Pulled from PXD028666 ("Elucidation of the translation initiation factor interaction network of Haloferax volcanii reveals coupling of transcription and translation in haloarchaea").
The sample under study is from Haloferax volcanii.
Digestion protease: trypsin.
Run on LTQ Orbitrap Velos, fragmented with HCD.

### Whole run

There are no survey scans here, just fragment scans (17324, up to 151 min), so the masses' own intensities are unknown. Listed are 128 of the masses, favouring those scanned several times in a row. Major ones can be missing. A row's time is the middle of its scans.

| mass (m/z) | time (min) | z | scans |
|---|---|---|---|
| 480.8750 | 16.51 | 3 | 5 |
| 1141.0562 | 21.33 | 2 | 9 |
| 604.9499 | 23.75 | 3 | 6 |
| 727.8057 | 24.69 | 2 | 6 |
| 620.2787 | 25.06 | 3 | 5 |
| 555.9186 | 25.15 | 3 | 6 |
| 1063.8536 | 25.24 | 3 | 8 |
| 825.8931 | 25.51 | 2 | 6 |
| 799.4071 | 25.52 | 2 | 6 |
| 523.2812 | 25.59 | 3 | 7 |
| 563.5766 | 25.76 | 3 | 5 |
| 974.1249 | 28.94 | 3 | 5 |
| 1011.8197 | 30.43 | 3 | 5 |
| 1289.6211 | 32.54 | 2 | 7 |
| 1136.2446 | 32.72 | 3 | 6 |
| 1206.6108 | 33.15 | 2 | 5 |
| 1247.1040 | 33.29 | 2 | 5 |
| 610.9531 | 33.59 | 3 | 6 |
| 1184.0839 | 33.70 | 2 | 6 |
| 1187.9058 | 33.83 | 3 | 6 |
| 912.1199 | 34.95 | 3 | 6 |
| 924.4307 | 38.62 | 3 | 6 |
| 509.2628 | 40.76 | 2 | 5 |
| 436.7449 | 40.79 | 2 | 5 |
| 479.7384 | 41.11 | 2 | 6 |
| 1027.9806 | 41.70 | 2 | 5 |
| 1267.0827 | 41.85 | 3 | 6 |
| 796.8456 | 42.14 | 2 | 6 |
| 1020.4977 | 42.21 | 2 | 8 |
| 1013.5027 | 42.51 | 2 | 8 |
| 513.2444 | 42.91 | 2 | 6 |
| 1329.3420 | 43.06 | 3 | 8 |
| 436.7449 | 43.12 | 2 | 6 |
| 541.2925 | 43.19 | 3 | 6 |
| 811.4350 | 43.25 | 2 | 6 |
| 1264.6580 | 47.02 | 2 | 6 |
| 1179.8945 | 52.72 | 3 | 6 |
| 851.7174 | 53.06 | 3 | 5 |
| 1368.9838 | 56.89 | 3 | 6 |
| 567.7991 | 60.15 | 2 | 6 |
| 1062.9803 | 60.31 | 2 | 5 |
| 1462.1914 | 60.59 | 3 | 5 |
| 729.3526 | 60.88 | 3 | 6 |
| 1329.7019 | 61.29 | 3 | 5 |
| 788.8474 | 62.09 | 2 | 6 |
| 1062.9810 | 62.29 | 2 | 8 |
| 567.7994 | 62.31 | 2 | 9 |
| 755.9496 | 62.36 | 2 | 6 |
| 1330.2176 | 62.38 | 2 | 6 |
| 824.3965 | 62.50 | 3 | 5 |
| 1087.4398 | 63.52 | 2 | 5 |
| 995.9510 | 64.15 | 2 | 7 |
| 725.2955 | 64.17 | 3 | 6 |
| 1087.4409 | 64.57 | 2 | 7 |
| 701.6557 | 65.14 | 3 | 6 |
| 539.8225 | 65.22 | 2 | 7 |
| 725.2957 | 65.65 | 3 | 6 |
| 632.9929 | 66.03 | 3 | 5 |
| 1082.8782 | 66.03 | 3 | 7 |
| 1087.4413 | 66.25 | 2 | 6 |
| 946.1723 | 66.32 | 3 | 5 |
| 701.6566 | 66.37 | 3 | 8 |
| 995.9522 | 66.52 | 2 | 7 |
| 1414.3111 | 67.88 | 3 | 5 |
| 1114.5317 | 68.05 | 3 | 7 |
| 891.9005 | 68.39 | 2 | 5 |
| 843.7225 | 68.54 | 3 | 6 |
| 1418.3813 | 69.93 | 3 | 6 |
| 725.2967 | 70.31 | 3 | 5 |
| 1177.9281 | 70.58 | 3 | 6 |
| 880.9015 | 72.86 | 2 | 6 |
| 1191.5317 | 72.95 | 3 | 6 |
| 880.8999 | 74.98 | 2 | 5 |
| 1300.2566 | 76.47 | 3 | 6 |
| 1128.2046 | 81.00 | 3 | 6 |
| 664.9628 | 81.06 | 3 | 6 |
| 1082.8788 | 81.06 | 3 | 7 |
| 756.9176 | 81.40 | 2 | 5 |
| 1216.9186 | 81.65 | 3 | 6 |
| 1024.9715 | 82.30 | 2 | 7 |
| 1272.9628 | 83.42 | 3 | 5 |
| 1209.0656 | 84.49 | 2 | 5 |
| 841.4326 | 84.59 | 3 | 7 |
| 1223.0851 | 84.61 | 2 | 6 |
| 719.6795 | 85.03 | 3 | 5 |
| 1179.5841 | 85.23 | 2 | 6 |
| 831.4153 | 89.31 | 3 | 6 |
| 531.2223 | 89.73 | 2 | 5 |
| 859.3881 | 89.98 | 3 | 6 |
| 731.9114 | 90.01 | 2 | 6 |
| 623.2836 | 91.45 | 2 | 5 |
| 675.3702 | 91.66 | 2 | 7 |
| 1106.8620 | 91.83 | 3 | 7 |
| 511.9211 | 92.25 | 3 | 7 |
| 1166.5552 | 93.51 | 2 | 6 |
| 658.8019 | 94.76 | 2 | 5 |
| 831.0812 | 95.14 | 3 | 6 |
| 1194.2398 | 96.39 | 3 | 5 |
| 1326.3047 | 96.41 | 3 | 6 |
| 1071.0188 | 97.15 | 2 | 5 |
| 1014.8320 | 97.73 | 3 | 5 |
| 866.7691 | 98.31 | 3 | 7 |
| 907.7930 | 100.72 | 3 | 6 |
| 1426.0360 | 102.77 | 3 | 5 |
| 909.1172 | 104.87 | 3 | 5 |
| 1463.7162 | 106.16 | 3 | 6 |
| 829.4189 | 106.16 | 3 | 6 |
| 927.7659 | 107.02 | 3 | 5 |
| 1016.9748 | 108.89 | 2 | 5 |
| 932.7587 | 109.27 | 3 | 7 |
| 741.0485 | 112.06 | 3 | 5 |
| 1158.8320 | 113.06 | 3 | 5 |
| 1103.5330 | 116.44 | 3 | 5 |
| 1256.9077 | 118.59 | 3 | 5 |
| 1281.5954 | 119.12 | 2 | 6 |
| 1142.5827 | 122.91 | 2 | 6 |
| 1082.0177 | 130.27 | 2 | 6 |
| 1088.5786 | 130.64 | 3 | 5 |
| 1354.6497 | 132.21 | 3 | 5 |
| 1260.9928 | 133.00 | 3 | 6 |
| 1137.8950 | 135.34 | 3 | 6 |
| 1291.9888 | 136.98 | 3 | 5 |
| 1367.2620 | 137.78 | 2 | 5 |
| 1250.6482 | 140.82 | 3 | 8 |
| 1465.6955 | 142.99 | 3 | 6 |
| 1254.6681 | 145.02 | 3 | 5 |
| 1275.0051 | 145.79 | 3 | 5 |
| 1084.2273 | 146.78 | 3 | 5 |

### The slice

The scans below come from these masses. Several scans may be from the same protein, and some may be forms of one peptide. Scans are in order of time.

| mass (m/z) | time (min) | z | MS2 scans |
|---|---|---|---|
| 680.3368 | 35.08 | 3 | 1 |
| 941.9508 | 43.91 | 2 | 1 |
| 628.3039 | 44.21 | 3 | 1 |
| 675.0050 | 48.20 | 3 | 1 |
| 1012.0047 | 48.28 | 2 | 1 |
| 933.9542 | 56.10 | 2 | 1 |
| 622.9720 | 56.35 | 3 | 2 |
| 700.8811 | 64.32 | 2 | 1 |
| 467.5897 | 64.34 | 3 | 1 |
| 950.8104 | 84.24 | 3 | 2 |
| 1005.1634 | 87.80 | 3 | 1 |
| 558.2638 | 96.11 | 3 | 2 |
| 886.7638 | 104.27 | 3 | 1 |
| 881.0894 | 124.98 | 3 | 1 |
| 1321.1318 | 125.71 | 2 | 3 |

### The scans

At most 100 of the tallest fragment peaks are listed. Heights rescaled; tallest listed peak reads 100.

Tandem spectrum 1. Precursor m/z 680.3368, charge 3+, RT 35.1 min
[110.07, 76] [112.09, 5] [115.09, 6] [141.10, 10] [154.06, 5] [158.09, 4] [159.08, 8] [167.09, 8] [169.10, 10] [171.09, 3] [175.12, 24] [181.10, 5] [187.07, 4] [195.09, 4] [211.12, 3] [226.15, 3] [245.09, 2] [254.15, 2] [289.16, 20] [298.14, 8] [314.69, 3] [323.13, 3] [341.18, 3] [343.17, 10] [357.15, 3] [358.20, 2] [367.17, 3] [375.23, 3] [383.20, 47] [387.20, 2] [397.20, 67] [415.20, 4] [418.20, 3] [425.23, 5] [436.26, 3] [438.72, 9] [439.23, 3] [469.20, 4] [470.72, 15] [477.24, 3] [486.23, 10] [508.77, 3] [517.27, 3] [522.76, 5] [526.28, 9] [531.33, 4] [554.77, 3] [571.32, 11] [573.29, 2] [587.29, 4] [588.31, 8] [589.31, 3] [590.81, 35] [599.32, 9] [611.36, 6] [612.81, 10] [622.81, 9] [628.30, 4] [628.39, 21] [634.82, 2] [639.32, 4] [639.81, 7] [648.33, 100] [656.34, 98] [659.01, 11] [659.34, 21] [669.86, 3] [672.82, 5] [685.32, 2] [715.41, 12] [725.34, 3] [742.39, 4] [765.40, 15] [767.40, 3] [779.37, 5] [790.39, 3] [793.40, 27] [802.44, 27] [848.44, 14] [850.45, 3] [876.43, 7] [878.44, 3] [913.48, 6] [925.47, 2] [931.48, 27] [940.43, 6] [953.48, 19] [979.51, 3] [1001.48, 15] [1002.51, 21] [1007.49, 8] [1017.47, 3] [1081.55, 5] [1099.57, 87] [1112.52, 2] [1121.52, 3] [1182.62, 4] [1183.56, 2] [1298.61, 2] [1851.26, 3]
Interpreted peaks:
mz,ion
175.12,y1 +R
375.23,y3 +SI
531.33,y5 +GV
314.69,y6²⁺ +P
715.41,y7 +S
802.44,y8 +S
931.48,y9 +E
1002.51,y10 +A
1099.57,y11 +P
415.20,b3 +REE
486.23,b4 +A
599.32,b5 +I
656.34,b6 +G
793.40,b7 +H
397.20,b7²⁺
940.43,b8 +M[Oxidation]
470.72,b8²⁺
554.77,b10²⁺ +PA
158.09,y1-NH3
913.48,y9-H2O
1081.55,y11-H2O
1182.62,y12-CH4SO
469.20,b4-NH3
876.43,b8-CH4SO
387.20,a3
571.32,a5
765.40,a7
659.01,parent-CH4SO³⁺
141.10,int(PA-CO)
167.09,int(GH-CO)
169.10,int(PA)
195.09,int(GH)
245.09,int(M[Oxidation]P)
254.15,int(PGV)
298.14,int(PAE)
341.18,int(SPGV)
110.07,H immonium
112.09,R-NH3 immonium
659.34,parent-CH4SO³⁺ 13C
Assignment: REEAIGHM[Oxidation]PAESSPGVSIR (confident, 99%)
Source protein: tRNA (pseudouridine(54)-N(1))-methyltransferase (trmY, D4GTL8)

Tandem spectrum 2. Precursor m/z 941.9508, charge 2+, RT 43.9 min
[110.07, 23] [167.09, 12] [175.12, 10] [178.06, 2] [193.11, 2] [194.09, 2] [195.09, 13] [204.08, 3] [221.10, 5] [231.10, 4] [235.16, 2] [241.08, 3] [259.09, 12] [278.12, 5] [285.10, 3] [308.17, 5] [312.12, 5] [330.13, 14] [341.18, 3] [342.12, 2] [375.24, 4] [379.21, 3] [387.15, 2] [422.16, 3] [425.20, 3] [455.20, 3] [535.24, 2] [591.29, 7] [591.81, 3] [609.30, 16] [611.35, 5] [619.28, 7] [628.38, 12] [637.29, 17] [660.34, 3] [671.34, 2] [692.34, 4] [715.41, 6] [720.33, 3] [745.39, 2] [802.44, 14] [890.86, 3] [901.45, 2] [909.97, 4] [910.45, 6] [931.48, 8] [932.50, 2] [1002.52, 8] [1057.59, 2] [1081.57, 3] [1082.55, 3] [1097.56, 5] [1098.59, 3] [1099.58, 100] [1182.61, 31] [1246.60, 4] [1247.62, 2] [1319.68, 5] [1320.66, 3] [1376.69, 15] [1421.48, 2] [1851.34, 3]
Compared with scan 1, the neutral mass is about 156.10 Da lighter. Shared peaks include scan 1's y1, y3, y7, y8, y9, y10 and y11. Moved by the same mass: scan 1's b3 to 259.09 (b2 here), b4 to 330.13 (b3 here), b7 to 637.29 (b6 here).
Interpreted peaks:
mz,ion
175.12,y1 +R
375.24,y3 +SI
628.38,y6 +PGV
715.41,y7 +S
802.44,y8 +S
931.48,y9 +E
1002.52,y10 +A
1099.58,y11 +P
1246.60,y12 +M[Oxidation]
692.34,y13²⁺ +H
259.09,b2 +EE
330.13,b3 +A
637.29,b6 +IGH
611.35,y6-NH3
1081.57,y11-H2O
1082.55,y11-NH3
1182.61,y12-CH4SO
1319.68,y13-CH4SO
660.34,y13-CH4SO²⁺
1376.69,y14-CH4SO
241.08,b2-H2O
312.12,b3-H2O
425.20,b4-H2O
619.28,b6-H2O
720.33,b7-CH4SO
231.10,a2
609.30,a6
167.09,int(GH-CO)
195.09,int(GH)
285.10,int(HM[Oxidation])
308.17,int(IGH)
341.18,int(SPGV)
342.12,int(GHM[Oxidation])
379.21,int(AIGH)
110.07,H immonium
Assignment: EEAIGHM[Oxidation]PAESSPGVSIR (confident, 99%)
Source protein: tRNA (pseudouridine(54)-N(1))-methyltransferase (trmY, D4GTL8)

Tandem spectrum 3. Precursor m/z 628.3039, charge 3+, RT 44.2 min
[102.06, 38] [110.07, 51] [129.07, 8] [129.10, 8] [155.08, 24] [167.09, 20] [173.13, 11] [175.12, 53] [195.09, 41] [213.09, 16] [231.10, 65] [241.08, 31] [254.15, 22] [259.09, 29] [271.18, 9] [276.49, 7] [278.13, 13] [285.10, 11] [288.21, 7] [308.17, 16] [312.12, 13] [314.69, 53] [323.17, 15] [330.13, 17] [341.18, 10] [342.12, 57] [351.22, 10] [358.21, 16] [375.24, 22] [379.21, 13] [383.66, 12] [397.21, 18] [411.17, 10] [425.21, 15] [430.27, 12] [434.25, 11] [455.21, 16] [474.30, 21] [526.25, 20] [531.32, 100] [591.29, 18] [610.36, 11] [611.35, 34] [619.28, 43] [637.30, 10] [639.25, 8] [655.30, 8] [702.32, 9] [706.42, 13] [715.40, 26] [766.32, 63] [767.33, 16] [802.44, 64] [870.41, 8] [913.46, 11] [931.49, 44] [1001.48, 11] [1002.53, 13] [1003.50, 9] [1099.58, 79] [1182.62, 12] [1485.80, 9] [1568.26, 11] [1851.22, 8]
The same neutral mass as scan 2, at another charge and at about the same time. Recurring here: scan 2's b6, y1, y3, y7, y8, y9, y10 and y11.
Interpreted peaks:
mz,ion
175.12,y1 +R
288.21,y2 +I
375.24,y3 +S
474.30,y4 +V
531.32,y5 +G
314.69,y6²⁺ +P
715.40,y7 +S
358.21,y7²⁺
802.44,y8 +S
931.49,y9 +E
1002.53,y10 +A
1099.58,y11 +P
259.09,b2 +EE
330.13,b3 +A
637.30,b6 +IGH
271.18,y2-NH3
610.36,y6-H2O
611.35,y6-NH3
913.46,y9-H2O
241.08,b2-H2O
312.12,b3-H2O
425.21,b4-H2O
619.28,b6-H2O
766.32,b7-H2O
383.66,b7-H2O²⁺
102.06,a1
231.10,a2
155.08,int(PG)
167.09,int(GH-CO)
195.09,int(GH)
254.15,int(PGV)
285.10,int(HM[Oxidation])
308.17,int(IGH)
341.18,int(SPGV)
342.12,int(GHM[Oxidation])
379.21,int(AIGH)
455.21,int(IGHM[Oxidation])
110.07,H immonium
Assignment: EEAIGHM[Oxidation]PAESSPGVSIR (confident, 99%)
Source protein: tRNA (pseudouridine(54)-N(1))-methyltransferase (trmY, D4GTL8)

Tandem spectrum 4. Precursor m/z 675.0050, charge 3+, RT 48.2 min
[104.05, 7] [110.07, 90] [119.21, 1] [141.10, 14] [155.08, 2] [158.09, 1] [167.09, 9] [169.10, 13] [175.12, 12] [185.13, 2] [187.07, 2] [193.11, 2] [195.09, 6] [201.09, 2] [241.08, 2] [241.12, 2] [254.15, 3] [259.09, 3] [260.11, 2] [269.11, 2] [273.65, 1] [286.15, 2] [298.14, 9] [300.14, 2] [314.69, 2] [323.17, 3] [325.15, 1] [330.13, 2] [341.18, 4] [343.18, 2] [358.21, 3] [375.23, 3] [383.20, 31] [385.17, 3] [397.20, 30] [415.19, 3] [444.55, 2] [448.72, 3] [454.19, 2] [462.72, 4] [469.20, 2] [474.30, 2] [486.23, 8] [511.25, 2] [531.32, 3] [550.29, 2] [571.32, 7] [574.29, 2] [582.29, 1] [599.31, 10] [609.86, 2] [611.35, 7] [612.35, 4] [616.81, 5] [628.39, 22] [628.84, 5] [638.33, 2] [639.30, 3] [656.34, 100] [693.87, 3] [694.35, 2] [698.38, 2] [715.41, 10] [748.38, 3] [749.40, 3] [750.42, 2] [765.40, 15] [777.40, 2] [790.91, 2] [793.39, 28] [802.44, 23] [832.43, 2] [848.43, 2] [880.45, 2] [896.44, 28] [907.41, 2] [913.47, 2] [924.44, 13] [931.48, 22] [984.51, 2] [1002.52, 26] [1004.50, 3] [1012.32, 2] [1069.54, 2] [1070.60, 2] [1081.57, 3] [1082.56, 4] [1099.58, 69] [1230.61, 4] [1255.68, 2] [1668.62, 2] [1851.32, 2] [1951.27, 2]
Against scan 1, this peptide measures about 16.00 Da lighter. Recurring here: that scan's y3, y5, y6²⁺, y7, y8, y9, y10 and y11. Shifted by that mass, divided by the ion's charge: scan 1's b8 to 924.44, b8²⁺ to 462.72.
Interpreted peaks:
mz,ion
175.12,y1 +R
375.23,y3 +SI
474.30,y4 +V
531.32,y5 +G
314.69,y6²⁺ +P
715.41,y7 +S
358.21,y7²⁺
802.44,y8 +S
931.48,y9 +E
1002.52,y10 +A
1099.58,y11 +P
550.29,y11²⁺
1230.61,y12 +M
286.15,b2 +RE
415.19,b3 +E
486.23,b4 +A
599.31,b5 +I
656.34,b6 +G
793.39,b7 +H
397.20,b7²⁺
924.44,b8 +M
462.72,b8²⁺
511.25,b9²⁺ +P
158.09,y1-NH3
611.35,y6-NH3
698.38,y7-NH3
913.47,y9-H2O
984.51,y10-H2O
1081.57,y11-H2O
1082.56,y11-NH3
469.20,b4-NH3
582.29,b5-NH3
638.33,b6-H2O
639.30,b6-NH3
907.41,b8-NH3
571.32,a5
765.40,a7
896.44,a8
141.10,int(PA-CO)
155.08,int(PG)
167.09,int(GH-CO)
169.10,int(PA)
185.13,int(AI)
195.09,int(GH)
201.09,int(EA)
254.15,int(PGV)
259.09,int(EE)
269.11,int(HM)
298.14,int(PAE)
300.14,int(MPA)
330.13,int(EEA)
341.18,int(SPGV)
385.17,int(PAES)
104.05,M immonium
110.07,H immonium
Assignment: REEAIGHMPAESSPGVSIR (confident, 99%)
Source protein: tRNA (pseudouridine(54)-N(1))-methyltransferase (trmY, D4GTL8)

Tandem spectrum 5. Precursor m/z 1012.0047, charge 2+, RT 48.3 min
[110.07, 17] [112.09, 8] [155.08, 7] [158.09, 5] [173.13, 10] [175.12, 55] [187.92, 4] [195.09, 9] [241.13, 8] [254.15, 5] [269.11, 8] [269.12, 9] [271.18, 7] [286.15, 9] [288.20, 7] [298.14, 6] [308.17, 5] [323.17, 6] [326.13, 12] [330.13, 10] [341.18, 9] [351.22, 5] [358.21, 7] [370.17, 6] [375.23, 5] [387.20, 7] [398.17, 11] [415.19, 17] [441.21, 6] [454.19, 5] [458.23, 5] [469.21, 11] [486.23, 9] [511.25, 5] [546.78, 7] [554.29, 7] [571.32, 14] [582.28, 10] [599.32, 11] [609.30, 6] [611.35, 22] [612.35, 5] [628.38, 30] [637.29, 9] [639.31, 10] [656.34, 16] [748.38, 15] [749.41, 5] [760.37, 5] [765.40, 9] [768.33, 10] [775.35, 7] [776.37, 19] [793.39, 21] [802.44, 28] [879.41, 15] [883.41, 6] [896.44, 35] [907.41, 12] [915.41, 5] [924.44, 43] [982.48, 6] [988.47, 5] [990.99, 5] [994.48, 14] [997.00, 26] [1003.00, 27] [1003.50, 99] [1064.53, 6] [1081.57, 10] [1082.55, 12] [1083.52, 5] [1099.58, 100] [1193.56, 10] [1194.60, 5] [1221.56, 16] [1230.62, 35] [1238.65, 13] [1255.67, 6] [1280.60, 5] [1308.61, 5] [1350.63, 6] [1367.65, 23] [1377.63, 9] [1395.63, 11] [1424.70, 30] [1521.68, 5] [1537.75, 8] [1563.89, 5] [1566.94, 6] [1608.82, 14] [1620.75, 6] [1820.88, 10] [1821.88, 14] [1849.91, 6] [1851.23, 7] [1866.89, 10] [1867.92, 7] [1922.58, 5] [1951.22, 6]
The same neutral mass as scan 4, at another charge and at about the same time. Shared peaks include that scan's b7, b8, b9²⁺, y1, y3, y8, y11 and y12.
Interpreted peaks:
mz,ion
175.12,y1 +R
288.20,y2 +I
375.23,y3 +S
628.38,y6 +PGV
802.44,y8 +SS
1099.58,y11 +PAE
1230.62,y12 +M
1424.70,y14 +GH
1608.82,y16 +AI
1866.89,y18 +EE
286.15,b2 +RE
415.19,b3 +E
486.23,b4 +A
599.32,b5 +I
656.34,b6 +G
793.39,b7 +H
924.44,b8 +M
511.25,b9²⁺ +P
1221.56,b11 +AE
1308.61,b12 +S
1395.63,b13 +S
775.35,b15²⁺ +PG
158.09,y1-NH3
271.18,y2-NH3
358.21,y3-NH3
611.35,y6-NH3
1081.57,y11-H2O
1082.55,y11-NH3
1350.63,y13-NH3
269.12,b2-NH3
398.17,b3-NH3
469.21,b4-NH3
582.28,b5-NH3
639.31,b6-NH3
776.37,b7-NH3
907.41,b8-NH3
1377.63,b13-H2O
387.20,a3
458.23,a4
571.32,a5
765.40,a7
896.44,a8
1280.60,a12
1003.00,parent-H2O²⁺
1003.50,parent-NH3²⁺
155.08,int(PG)
195.09,int(GH)
254.15,int(PGV)
269.11,int(HM)
308.17,int(IGH)
326.13,int(GHM)
330.13,int(EEA)
341.18,int(SPGV)
110.07,H immonium
112.09,R-NH3 immonium
Assignment: REEAIGHMPAESSPGVSIR (confident, 99%)
Source protein: tRNA (pseudouridine(54)-N(1))-methyltransferase (trmY, D4GTL8)

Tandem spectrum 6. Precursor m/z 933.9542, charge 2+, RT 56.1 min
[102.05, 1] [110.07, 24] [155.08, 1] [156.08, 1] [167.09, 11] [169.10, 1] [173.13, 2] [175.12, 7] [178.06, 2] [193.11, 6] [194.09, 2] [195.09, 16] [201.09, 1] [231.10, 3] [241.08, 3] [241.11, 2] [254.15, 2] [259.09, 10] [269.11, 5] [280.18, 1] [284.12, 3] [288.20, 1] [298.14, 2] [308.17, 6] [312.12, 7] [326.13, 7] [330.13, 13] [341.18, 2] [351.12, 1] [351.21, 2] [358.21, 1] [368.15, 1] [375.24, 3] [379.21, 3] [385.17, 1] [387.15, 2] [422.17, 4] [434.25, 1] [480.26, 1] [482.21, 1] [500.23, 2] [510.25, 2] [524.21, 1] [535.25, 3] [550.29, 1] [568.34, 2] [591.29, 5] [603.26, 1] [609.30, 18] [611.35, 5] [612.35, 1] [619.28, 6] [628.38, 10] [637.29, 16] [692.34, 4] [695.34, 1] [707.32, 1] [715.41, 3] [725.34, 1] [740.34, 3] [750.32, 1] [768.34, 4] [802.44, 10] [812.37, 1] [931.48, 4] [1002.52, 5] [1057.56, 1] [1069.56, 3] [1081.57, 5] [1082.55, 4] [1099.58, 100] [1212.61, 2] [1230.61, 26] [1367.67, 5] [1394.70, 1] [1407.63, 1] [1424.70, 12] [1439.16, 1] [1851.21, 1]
Relative to scan 2, this peptide measures about 15.99 Da lighter. Shared peaks include scan 2's y1, y3, y6, y7, y8, y9, y10 and y11. Moved by the same mass: that scan's y12 to 1230.61.
Interpreted peaks:
mz,ion
175.12,y1 +R
288.20,y2 +I
375.24,y3 +S
628.38,y6 +PGV
715.41,y7 +S
802.44,y8 +S
931.48,y9 +E
1002.52,y10 +A
1099.58,y11 +P
550.29,y11²⁺
1230.61,y12 +M
1367.67,y13 +H
1424.70,y14 +G
259.09,b2 +EE
330.13,b3 +A
500.23,b5 +IG
637.29,b6 +H
768.34,b7 +M
358.21,y3-NH3
611.35,y6-NH3
1081.57,y11-H2O
1082.55,y11-NH3
1212.61,y12-H2O
241.08,b2-H2O
312.12,b3-H2O
619.28,b6-H2O
750.32,b7-H2O
102.05,a1
231.10,a2
609.30,a6
740.34,a7
155.08,int(PG)
167.09,int(GH-CO)
169.10,int(PA)
195.09,int(GH)
201.09,int(EA)
241.11,int(HM-CO)
254.15,int(PGV)
269.11,int(HM)
298.14,int(PAE)
308.17,int(IGH)
326.13,int(GHM)
341.18,int(SPGV)
379.21,int(AIGH)
385.17,int(PAES)
110.07,H immonium
Assignment: EEAIGHMPAESSPGVSIR (confident, 99%)
Source protein: tRNA (pseudouridine(54)-N(1))-methyltransferase (trmY, D4GTL8)

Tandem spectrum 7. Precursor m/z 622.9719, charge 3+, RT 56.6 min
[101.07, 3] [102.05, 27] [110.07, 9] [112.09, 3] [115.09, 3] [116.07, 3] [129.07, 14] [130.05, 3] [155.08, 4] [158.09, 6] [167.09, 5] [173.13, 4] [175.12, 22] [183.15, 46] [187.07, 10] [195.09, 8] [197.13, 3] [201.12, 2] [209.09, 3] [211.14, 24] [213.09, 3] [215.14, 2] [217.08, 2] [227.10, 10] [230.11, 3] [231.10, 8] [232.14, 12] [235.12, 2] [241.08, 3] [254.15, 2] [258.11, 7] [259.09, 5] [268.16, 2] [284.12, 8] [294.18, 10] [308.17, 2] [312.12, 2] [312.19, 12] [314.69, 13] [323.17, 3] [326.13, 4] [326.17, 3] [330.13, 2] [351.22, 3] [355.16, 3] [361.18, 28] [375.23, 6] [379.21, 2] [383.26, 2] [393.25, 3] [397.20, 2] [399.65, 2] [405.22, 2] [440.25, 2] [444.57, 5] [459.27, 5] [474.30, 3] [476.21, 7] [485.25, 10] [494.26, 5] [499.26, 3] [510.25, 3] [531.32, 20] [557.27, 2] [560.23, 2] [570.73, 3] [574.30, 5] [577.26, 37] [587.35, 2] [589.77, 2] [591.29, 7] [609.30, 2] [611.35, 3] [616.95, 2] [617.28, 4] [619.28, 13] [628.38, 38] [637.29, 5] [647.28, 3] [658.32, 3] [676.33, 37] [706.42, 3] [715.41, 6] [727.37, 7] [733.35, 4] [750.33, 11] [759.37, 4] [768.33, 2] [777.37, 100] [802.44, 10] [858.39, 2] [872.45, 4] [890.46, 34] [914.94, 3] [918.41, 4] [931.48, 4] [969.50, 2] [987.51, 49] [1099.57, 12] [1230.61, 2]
The same neutral mass as scan 6, at another charge. The peaks in common include that scan's y1, y3, y6, y7, y8, y9, y11 and y12.
Interpreted peaks:
mz,ion
175.12,y1 +R
375.23,y3 +SI
474.30,y4 +V
531.32,y5 +G
628.38,y6 +P
314.69,y6²⁺
715.41,y7 +S
802.44,y8 +S
931.48,y9 +E
1099.57,y11 +PA
1230.61,y12 +M
259.09,b2 +EE
330.13,b3 +A
637.29,b6 +IGH
768.33,b7 +M
158.09,y1-NH3
611.35,y6-NH3
241.08,b2-H2O
312.12,b3-H2O
619.28,b6-H2O
750.33,b7-H2O
918.41,b9-H2O
102.05,a1
231.10,a2
609.30,a6
254.15,int(PGV)
308.17,int(IGH)
326.13,int(GHM)
379.21,int(AIGH)
110.07,H immonium
112.09,R-NH3 immonium
Assignment: EEAIGHMPAESSPGVSIR (confident, 99%)
Source protein: tRNA (pseudouridine(54)-N(1))-methyltransferase (trmY, D4GTL8)
Another precursor seems to contribute: AGEPLTVTDEGR [z=2] - b2 129.07, y2 232.14, b3 258.11, b4 355.16, y3 361.18, y4 476.21, y5 577.26, y6 676.33, y7 777.37, y8 890.46, y9 987.51

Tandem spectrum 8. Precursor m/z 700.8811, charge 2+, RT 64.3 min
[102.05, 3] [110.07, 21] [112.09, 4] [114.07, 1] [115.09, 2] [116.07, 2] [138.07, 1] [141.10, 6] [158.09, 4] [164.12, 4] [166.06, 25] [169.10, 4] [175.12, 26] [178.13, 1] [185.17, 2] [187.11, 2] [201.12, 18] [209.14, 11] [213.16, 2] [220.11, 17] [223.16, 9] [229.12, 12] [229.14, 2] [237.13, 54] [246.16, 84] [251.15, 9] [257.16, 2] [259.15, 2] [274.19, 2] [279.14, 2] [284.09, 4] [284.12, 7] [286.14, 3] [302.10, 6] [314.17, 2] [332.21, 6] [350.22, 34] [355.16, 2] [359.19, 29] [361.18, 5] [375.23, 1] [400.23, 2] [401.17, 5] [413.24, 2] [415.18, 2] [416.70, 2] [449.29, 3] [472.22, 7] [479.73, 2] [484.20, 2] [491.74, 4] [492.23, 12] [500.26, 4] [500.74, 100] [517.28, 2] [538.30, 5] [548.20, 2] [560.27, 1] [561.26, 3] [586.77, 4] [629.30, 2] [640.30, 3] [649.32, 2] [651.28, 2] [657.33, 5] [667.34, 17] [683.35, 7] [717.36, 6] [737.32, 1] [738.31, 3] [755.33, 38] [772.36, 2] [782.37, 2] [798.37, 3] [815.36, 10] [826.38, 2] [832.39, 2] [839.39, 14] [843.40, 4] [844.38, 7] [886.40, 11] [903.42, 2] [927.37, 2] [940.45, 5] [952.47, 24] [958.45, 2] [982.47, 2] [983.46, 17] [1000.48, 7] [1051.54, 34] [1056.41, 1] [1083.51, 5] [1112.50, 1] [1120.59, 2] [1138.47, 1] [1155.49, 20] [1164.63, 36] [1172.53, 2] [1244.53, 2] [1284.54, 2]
Interpreted peaks:
mz,ion
175.12,y1 +R
274.19,y2 +V
375.23,y3 +T
538.30,y4 +Y
667.34,y5 +E
782.37,y6 +D
839.39,y7 +G
952.47,y8 +L
1051.54,y9 +V
1164.63,y10 +L
237.13,b2 +VH
350.22,b3 +L
449.29,b4 +V
158.09,y1-NH3
257.16,y2-NH3
332.21,b3-H2O
209.14,a2
284.09,int(GDE-H2O)
286.14,int(LGD)
302.10,int(GDE)
415.18,int(LGDE)
102.05,E immonium
110.07,H immonium
112.09,R-NH3 immonium
Assignment: VHLVLGDEYTVR (confident, 99%)
Source protein: tRNA (pseudouridine(54)-N(1))-methyltransferase (trmY, D4GTL8)

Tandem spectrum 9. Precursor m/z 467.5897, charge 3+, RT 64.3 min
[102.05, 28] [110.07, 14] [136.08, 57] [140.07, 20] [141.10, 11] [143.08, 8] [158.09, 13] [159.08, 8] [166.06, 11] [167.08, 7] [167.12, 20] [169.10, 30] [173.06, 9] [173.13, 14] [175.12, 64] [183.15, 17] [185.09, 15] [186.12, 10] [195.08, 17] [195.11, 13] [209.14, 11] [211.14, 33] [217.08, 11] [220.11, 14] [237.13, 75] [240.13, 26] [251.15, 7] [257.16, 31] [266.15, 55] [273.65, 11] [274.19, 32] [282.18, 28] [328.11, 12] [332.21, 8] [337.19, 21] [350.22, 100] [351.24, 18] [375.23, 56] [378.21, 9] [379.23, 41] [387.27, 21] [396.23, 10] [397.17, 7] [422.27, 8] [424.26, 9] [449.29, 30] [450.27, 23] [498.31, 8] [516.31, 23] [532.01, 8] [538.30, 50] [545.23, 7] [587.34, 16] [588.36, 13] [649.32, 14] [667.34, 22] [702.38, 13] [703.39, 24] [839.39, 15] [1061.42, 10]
The same neutral mass as scan 8, in a different charge state and at about the same time. Recurring here: scan 8's b3, b4, y1, y2, y3, y4, y5 and y7.
Interpreted peaks:
mz,ion
175.12,y1 +R
274.19,y2 +V
375.23,y3 +T
538.30,y4 +Y
667.34,y5 +E
839.39,y7 +GD
237.13,b2 +VH
350.22,b3 +L
449.29,b4 +V
158.09,y1-NH3
257.16,y2-NH3
332.21,b3-H2O
209.14,a2
173.06,int(GD)
251.15,int(HL)
102.05,E immonium
110.07,H immonium
136.08,Y immonium
Assignment: VHLVLGDEYTVR (confident, 99%)
Source protein: tRNA (pseudouridine(54)-N(1))-methyltransferase (trmY, D4GTL8)

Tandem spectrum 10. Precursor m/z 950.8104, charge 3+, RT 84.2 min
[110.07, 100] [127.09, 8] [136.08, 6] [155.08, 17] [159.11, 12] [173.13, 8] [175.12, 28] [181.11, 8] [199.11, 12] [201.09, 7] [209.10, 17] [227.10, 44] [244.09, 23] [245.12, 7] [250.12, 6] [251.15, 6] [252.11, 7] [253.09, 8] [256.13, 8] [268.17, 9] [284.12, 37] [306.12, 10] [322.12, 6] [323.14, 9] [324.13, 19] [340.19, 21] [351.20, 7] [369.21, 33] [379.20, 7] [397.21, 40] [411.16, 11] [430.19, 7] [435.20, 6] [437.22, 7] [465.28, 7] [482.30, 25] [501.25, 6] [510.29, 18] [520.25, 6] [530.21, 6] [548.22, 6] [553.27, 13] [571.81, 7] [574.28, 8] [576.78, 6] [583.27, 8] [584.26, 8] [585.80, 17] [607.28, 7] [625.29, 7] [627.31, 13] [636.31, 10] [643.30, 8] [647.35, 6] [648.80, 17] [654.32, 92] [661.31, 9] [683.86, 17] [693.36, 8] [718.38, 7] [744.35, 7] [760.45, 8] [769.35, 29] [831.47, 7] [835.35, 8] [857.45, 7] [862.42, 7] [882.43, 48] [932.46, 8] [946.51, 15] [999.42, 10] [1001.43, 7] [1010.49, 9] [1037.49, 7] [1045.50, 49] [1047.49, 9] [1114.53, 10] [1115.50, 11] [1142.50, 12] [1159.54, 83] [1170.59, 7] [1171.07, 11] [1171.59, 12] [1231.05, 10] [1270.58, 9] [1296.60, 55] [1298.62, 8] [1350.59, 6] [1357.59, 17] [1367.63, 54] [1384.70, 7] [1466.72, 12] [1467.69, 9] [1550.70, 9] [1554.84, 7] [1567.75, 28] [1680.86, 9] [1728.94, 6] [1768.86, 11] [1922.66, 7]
Interpreted peaks:
mz,ion
175.12,y1 +R
553.27,y5
654.32,y6 +T
769.35,y7 +D
882.43,y8 +L
1045.50,y9 +Y
1159.54,y10 +N
1296.60,y11 +H
648.80,y11²⁺
1367.63,y12 +A
1466.72,y13 +V
1567.75,y14 +T
1010.49,y18²⁺
1114.53,y20²⁺ +HA
1171.07,y21²⁺ +L
268.17,b3 +LGP
397.21,b4 +E
510.29,b5 +I
831.47,b8 +LHA
946.51,b9 +D
1170.59,b11 +HS
585.80,b11²⁺
1384.70,b13 +IT
1554.84,b15 +VA
245.12,y2-NH3
636.31,y6-H2O
1142.50,y10-NH3
1037.49,y19-NH3²⁺
379.20,b4-H2O
683.86,b13-H2O²⁺
369.21,a4
482.30,a5
127.09,int(GP-CO)
155.08,int(GP)
181.11,int(HA-CO)
199.11,int(PE-CO)
209.10,int(HA)
227.10,int(PE)
251.15,int(LH)
252.11,int(HN)
253.09,int(DH)
284.12,int(GPE)
323.14,int(AHN)
324.13,int(HAD)
340.19,int(PEI)
411.16,int(ADHS)
437.22,int(LHAD)
110.07,H immonium
136.08,Y immonium
Assignment: LGPEILHADHSITVAHNYLDTAGYSR (confident, 99%)
Source protein: tRNA (pseudouridine(54)-N(1))-methyltransferase (trmY, D4GTL8)

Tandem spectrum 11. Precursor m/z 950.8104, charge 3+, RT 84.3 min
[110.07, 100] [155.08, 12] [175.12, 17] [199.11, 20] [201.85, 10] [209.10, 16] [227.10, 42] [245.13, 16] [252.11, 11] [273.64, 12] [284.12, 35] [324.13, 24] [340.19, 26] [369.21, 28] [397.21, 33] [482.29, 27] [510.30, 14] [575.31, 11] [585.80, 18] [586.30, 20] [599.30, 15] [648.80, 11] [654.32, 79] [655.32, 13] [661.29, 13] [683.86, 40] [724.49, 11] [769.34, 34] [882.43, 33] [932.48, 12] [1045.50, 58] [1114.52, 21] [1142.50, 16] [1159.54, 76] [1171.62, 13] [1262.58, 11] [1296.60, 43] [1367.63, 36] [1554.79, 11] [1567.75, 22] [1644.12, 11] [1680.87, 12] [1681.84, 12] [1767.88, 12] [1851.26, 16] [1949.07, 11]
Same precursor as scan 10 and at about the same time. The peaks in common include scan 10's y8, y9, y10, y11, y11²⁺, y12, y14 and y20²⁺.
Interpreted peaks:
mz,ion
175.12,y1 +R
654.32,y6
769.34,y7 +D
882.43,y8 +L
1045.50,y9 +Y
1159.54,y10 +N
1296.60,y11 +H
648.80,y11²⁺
1367.63,y12 +A
1567.75,y14 +TV
1680.87,y15 +I
1767.88,y16 +S
1114.52,y20²⁺
397.21,b4
510.30,b5 +I
585.80,b11²⁺
245.13,y2-NH3
1142.50,y10-NH3
683.86,b13-H2O²⁺
369.21,a4
155.08,int(GP)
199.11,int(PE-CO)
209.10,int(HA)
227.10,int(PE)
252.11,int(HN)
284.12,int(GPE)
324.13,int(HAD)
340.19,int(PEI)
110.07,H immonium
Assignment: LGPEILHADHSITVAHNYLDTAGYSR (confident, 99%)
Source protein: tRNA (pseudouridine(54)-N(1))-methyltransferase (trmY, D4GTL8)

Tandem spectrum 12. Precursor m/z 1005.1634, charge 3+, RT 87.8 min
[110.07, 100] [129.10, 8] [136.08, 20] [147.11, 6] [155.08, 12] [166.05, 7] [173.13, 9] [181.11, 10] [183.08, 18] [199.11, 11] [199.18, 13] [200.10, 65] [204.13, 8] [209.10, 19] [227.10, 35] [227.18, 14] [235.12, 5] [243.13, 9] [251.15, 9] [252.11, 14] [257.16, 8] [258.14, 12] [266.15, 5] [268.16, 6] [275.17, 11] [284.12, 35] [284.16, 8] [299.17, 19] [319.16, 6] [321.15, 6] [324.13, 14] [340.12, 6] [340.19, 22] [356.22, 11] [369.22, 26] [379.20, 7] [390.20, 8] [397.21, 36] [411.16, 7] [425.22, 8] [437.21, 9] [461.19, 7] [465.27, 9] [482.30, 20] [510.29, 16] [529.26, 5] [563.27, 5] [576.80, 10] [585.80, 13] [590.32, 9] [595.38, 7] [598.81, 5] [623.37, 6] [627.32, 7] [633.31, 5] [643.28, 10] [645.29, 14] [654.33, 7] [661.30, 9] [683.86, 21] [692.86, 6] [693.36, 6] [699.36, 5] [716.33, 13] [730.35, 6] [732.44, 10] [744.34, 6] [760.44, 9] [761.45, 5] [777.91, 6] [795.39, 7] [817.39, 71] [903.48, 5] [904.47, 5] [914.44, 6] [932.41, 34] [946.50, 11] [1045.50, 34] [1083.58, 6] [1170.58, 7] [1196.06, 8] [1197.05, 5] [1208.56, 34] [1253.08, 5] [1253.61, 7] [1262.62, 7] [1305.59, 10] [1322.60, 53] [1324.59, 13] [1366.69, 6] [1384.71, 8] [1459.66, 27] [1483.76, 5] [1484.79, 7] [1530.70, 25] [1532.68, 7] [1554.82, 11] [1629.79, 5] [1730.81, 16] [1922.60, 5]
Against scan 10, this peptide measures about 163.06 Da heavier. The peaks in common include scan 10's b3, b4, b5, b9, b11, b11²⁺, b13 and b15. Moved by the same mass: that scan's y5 to 716.33 (y6 here), y6 to 817.39 (y7 here), y7 to 932.41 (y8 here), y8 to 1045.50 (y9 here), y9 to 1208.56 (y10 here).
Interpreted peaks:
mz,ion
425.22,y3 +SRY
645.29,y5 +GY
716.33,y6 +A
817.39,y7 +T
932.41,y8 +D
1045.50,y9 +L
1208.56,y10 +Y
1322.60,y11 +N
1459.66,y12 +H
730.35,y12²⁺
1530.70,y13 +A
1629.79,y14 +V
1730.81,y15 +T
1196.06,y21²⁺
268.16,b3 +LGP
397.21,b4 +E
510.29,b5 +I
623.37,b6 +L
760.44,b7 +H
946.50,b9 +AD
1083.58,b10 +H
1170.58,b11 +S
585.80,b11²⁺
1384.71,b13 +IT
692.86,b13²⁺
1483.76,b14 +V
1554.82,b15 +A
777.91,b15²⁺
903.48,b17²⁺ +HN
321.15,y2-NH3
1305.59,y11-NH3
379.20,b4-H2O
576.80,b11-H2O²⁺
1366.69,b13-H2O
683.86,b13-H2O²⁺
369.22,a4
482.30,a5
595.38,a6
732.44,a7
155.08,int(GP)
181.11,int(HA-CO)
199.11,int(PE-CO)
199.18,int(IL-CO)
209.10,int(HA)
227.10,int(PE)
227.18,int(IL)
243.13,int(EI)
251.15,int(LH)
252.11,int(HN)
284.12,int(GPE)
324.13,int(HAD)
340.12,int(DHS)
340.19,int(PEI)
356.22,int(EIL)
411.16,int(ADHS)
437.21,int(LHAD)
461.19,int(HADH)
110.07,H immonium
136.08,Y immonium
693.36,b13²⁺ 13C
Assignment: LGPEILHADHSITVAHNYLDTAGYSRY (confident, 99%)
Source protein: tRNA (pseudouridine(54)-N(1))-methyltransferase (trmY, D4GTL8)

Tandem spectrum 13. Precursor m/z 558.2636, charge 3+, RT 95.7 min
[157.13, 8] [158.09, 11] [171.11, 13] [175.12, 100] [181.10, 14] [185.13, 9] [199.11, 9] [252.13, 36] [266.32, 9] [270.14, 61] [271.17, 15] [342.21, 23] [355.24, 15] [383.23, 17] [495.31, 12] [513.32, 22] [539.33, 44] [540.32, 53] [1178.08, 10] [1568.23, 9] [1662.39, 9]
Interpreted peaks: nothing assigned
Assignment: not identified

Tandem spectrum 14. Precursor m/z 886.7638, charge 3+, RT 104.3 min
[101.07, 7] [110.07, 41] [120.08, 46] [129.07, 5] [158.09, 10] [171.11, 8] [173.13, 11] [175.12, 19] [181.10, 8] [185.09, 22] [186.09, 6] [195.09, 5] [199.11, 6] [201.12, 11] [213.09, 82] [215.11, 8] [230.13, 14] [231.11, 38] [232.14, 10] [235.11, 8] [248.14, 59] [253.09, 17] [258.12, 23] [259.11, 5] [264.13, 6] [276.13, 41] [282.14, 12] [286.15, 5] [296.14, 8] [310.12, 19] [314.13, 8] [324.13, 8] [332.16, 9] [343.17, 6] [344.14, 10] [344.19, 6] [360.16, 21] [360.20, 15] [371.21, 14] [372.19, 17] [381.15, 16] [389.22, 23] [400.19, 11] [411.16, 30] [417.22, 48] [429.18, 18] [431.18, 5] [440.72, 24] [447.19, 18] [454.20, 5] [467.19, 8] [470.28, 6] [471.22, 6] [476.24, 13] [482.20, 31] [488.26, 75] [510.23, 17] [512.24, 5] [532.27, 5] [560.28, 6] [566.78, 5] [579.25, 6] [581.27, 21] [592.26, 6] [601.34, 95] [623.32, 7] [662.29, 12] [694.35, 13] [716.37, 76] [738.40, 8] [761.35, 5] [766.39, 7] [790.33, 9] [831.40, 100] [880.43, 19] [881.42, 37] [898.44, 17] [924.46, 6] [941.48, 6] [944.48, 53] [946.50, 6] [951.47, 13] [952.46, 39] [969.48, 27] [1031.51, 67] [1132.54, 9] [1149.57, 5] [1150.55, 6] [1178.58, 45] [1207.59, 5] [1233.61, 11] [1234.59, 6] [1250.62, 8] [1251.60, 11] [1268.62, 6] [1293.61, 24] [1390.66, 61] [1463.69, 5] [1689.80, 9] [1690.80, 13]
Interpreted peaks:
mz,ion
175.12,y1 +R
232.14,y2 +G
360.20,y4 +GA
417.22,y5 +G
488.26,y6 +A
601.34,y7 +I
716.37,y8 +D
831.40,y9 +D
944.48,y10 +L
1031.51,y11 +S
1178.58,y12 +F
1293.61,y13 +D
1390.66,y14 +P
1689.80,y17 +PTT
276.13,b2 +QF
389.22,b3 +I
898.44,b8
969.48,b9 +A
1268.62,b12 +PTT
158.09,y1-NH3
215.11,y2-NH3
286.15,y3-NH3
343.17,y4-NH3
400.19,y5-NH3
258.12,b2-H2O
259.11,b2-NH3
371.21,b3-H2O
372.19,b3-NH3
470.28,b4-H2O
766.39,b7-NH3
880.43,b8-H2O
881.42,b8-NH3
440.72,b8-H2O²⁺
951.47,b9-H2O
952.46,b9-NH3
476.24,b9-H2O²⁺
1149.57,b11-H2O
1150.55,b11-NH3
1250.62,b12-H2O
1251.60,b12-NH3
1463.69,b14-NH3
101.07,a1
248.14,a2
941.48,a9
129.07,int(AG)
171.11,int(PT-CO)
173.13,int(VT-CO)
181.10,int(PT-H2O)
185.09,int(PD-CO)
186.09,int(AGG)
195.09,int(GH)
199.11,int(PT)
201.12,int(VT)
213.09,int(PD)
235.11,int(FS)
253.09,int(HD)
296.14,int(TGH)
310.12,int(GHD)
324.13,int(HDA)
344.14,int(LDD)
360.16,int(PDF)
381.15,int(GHDA)
411.16,int(TGHD)
431.18,int(SLDD)
447.19,int(PDFS)
512.24,int(PTTPD)
110.07,H immonium
120.08,F immonium
1690.80,y17 13C
Assignment: QFIVTGHDAPTTPDFSLDDIAGGAGR (confident, 99%)
Source protein: tRNA (pseudouridine(54)-N(1))-methyltransferase (trmY, D4GTL8)

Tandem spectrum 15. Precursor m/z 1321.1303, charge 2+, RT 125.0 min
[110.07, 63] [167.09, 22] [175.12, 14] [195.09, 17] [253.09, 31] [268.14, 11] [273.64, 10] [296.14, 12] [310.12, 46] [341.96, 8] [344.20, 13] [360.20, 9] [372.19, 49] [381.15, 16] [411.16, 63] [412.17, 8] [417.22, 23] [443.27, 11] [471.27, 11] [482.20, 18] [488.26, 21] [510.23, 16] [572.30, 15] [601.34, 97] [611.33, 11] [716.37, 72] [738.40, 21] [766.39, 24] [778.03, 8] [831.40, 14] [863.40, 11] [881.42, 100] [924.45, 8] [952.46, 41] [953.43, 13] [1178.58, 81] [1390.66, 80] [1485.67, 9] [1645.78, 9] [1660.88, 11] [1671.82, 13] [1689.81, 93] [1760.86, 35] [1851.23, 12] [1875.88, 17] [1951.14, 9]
Compared with scan 14, the neutral mass is about 17.02 Da lighter. Shared peaks include that scan's y5, y6, y7, y8, y9, y12, y14 and y17. Shifted by that mass: that scan's b3 to 372.19, b8 to 881.42, b9 to 952.46.
Interpreted peaks:
mz,ion
175.12,y1 +R
360.20,y4 +GAG
417.22,y5 +G
488.26,y6 +A
601.34,y7 +I
716.37,y8 +D
831.40,y9 +D
1178.58,y12 +FSL
1390.66,y14 +PD
1689.81,y17 +PTT
1760.86,y18 +A
1875.88,y19 +D
372.19,b3 +[Gln->pyro-Glu]-QFI
471.27,b4 +V
572.30,b5 +T
766.39,b7 +GH
881.42,b8 +D
952.46,b9 +A
1671.82,y17-H2O
611.33,b6-H2O
863.40,b8-H2O
344.20,a3
443.27,a4
167.09,int(GH-CO)
195.09,int(GH)
253.09,int(HD)
296.14,int(TGH)
310.12,int(GHD)
381.15,int(GHDA)
411.16,int(TGHD)
110.07,H immonium
Assignment: [Gln->pyro-Glu]-QFIVTGHDAPTTPDFSLDDIAGGAGR (confident, 99%)
Source protein: tRNA (pseudouridine(54)-N(1))-methyltransferase (trmY, D4GTL8)

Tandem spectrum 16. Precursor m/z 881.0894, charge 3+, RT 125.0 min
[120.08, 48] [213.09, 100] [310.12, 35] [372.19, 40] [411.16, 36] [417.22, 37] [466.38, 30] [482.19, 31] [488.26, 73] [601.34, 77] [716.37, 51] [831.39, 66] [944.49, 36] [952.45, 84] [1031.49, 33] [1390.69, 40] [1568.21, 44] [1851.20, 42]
Same neutral mass as scan 15, in a different charge state and at about the same time. Recurring here: that scan's b3, b9, y5, y6, y7, y8, y9 and y14.
Interpreted peaks:
mz,ion
417.22,y5
488.26,y6 +A
601.34,y7 +I
716.37,y8 +D
831.39,y9 +D
944.49,y10 +L
1390.69,y14
372.19,b3 +[Gln->pyro-Glu]-QFI
952.45,b9
1031.49,b10-H2O
213.09,int(PD)
310.12,int(GHD)
411.16,int(TGHD)
120.08,F immonium
Assignment: [Gln->pyro-Glu]-QFIVTGHDAPTTPDFSLDDIAGGAGR (probable, 90%)
Source protein: tRNA (pseudouridine(54)-N(1))-methyltransferase (trmY, D4GTL8)

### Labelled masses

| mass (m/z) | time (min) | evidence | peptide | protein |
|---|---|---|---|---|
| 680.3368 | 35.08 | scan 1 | REEAIGHM[Oxidation]PAESSPGVSIR | trmY |
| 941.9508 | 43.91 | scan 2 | EEAIGHM[Oxidation]PAESSPGVSIR | trmY |
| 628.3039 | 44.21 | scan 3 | EEAIGHM[Oxidation]PAESSPGVSIR | trmY |
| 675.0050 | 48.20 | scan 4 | REEAIGHMPAESSPGVSIR | trmY |
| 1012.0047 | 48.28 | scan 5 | REEAIGHMPAESSPGVSIR | trmY |
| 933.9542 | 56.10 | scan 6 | EEAIGHMPAESSPGVSIR | trmY |
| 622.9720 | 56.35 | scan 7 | EEAIGHMPAESSPGVSIR | trmY |
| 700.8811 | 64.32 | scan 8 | VHLVLGDEYTVR | trmY |
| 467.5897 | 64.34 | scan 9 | VHLVLGDEYTVR | trmY |
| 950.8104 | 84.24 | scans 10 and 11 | LGPEILHADHSITVAHNYLDTAGYSR | trmY |
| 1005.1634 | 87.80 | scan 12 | LGPEILHADHSITVAHNYLDTAGYSRY | trmY |
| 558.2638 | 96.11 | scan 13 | no label | - |
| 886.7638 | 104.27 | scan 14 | QFIVTGHDAPTTPDFSLDDIAGGAGR | trmY |
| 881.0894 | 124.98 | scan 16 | [Gln->pyro-Glu]-QFIVTGHDAPTTPDFSLDDIAGGAGR | trmY |
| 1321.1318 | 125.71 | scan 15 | [Gln->pyro-Glu]-QFIVTGHDAPTTPDFSLDDIAGGAGR | trmY |

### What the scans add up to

- Scans 1, 2, 3, 4, 5, 6, 7, 8, 9, 10, 11, 12, 14, 15 and 16: 6 peptides of tRNA (pseudouridine(54)-N(1))-methyltransferase (trmY, D4GTL8). These scans cover residues 3-28, 52-63, 90-108 and 172-198 of its 198 residues.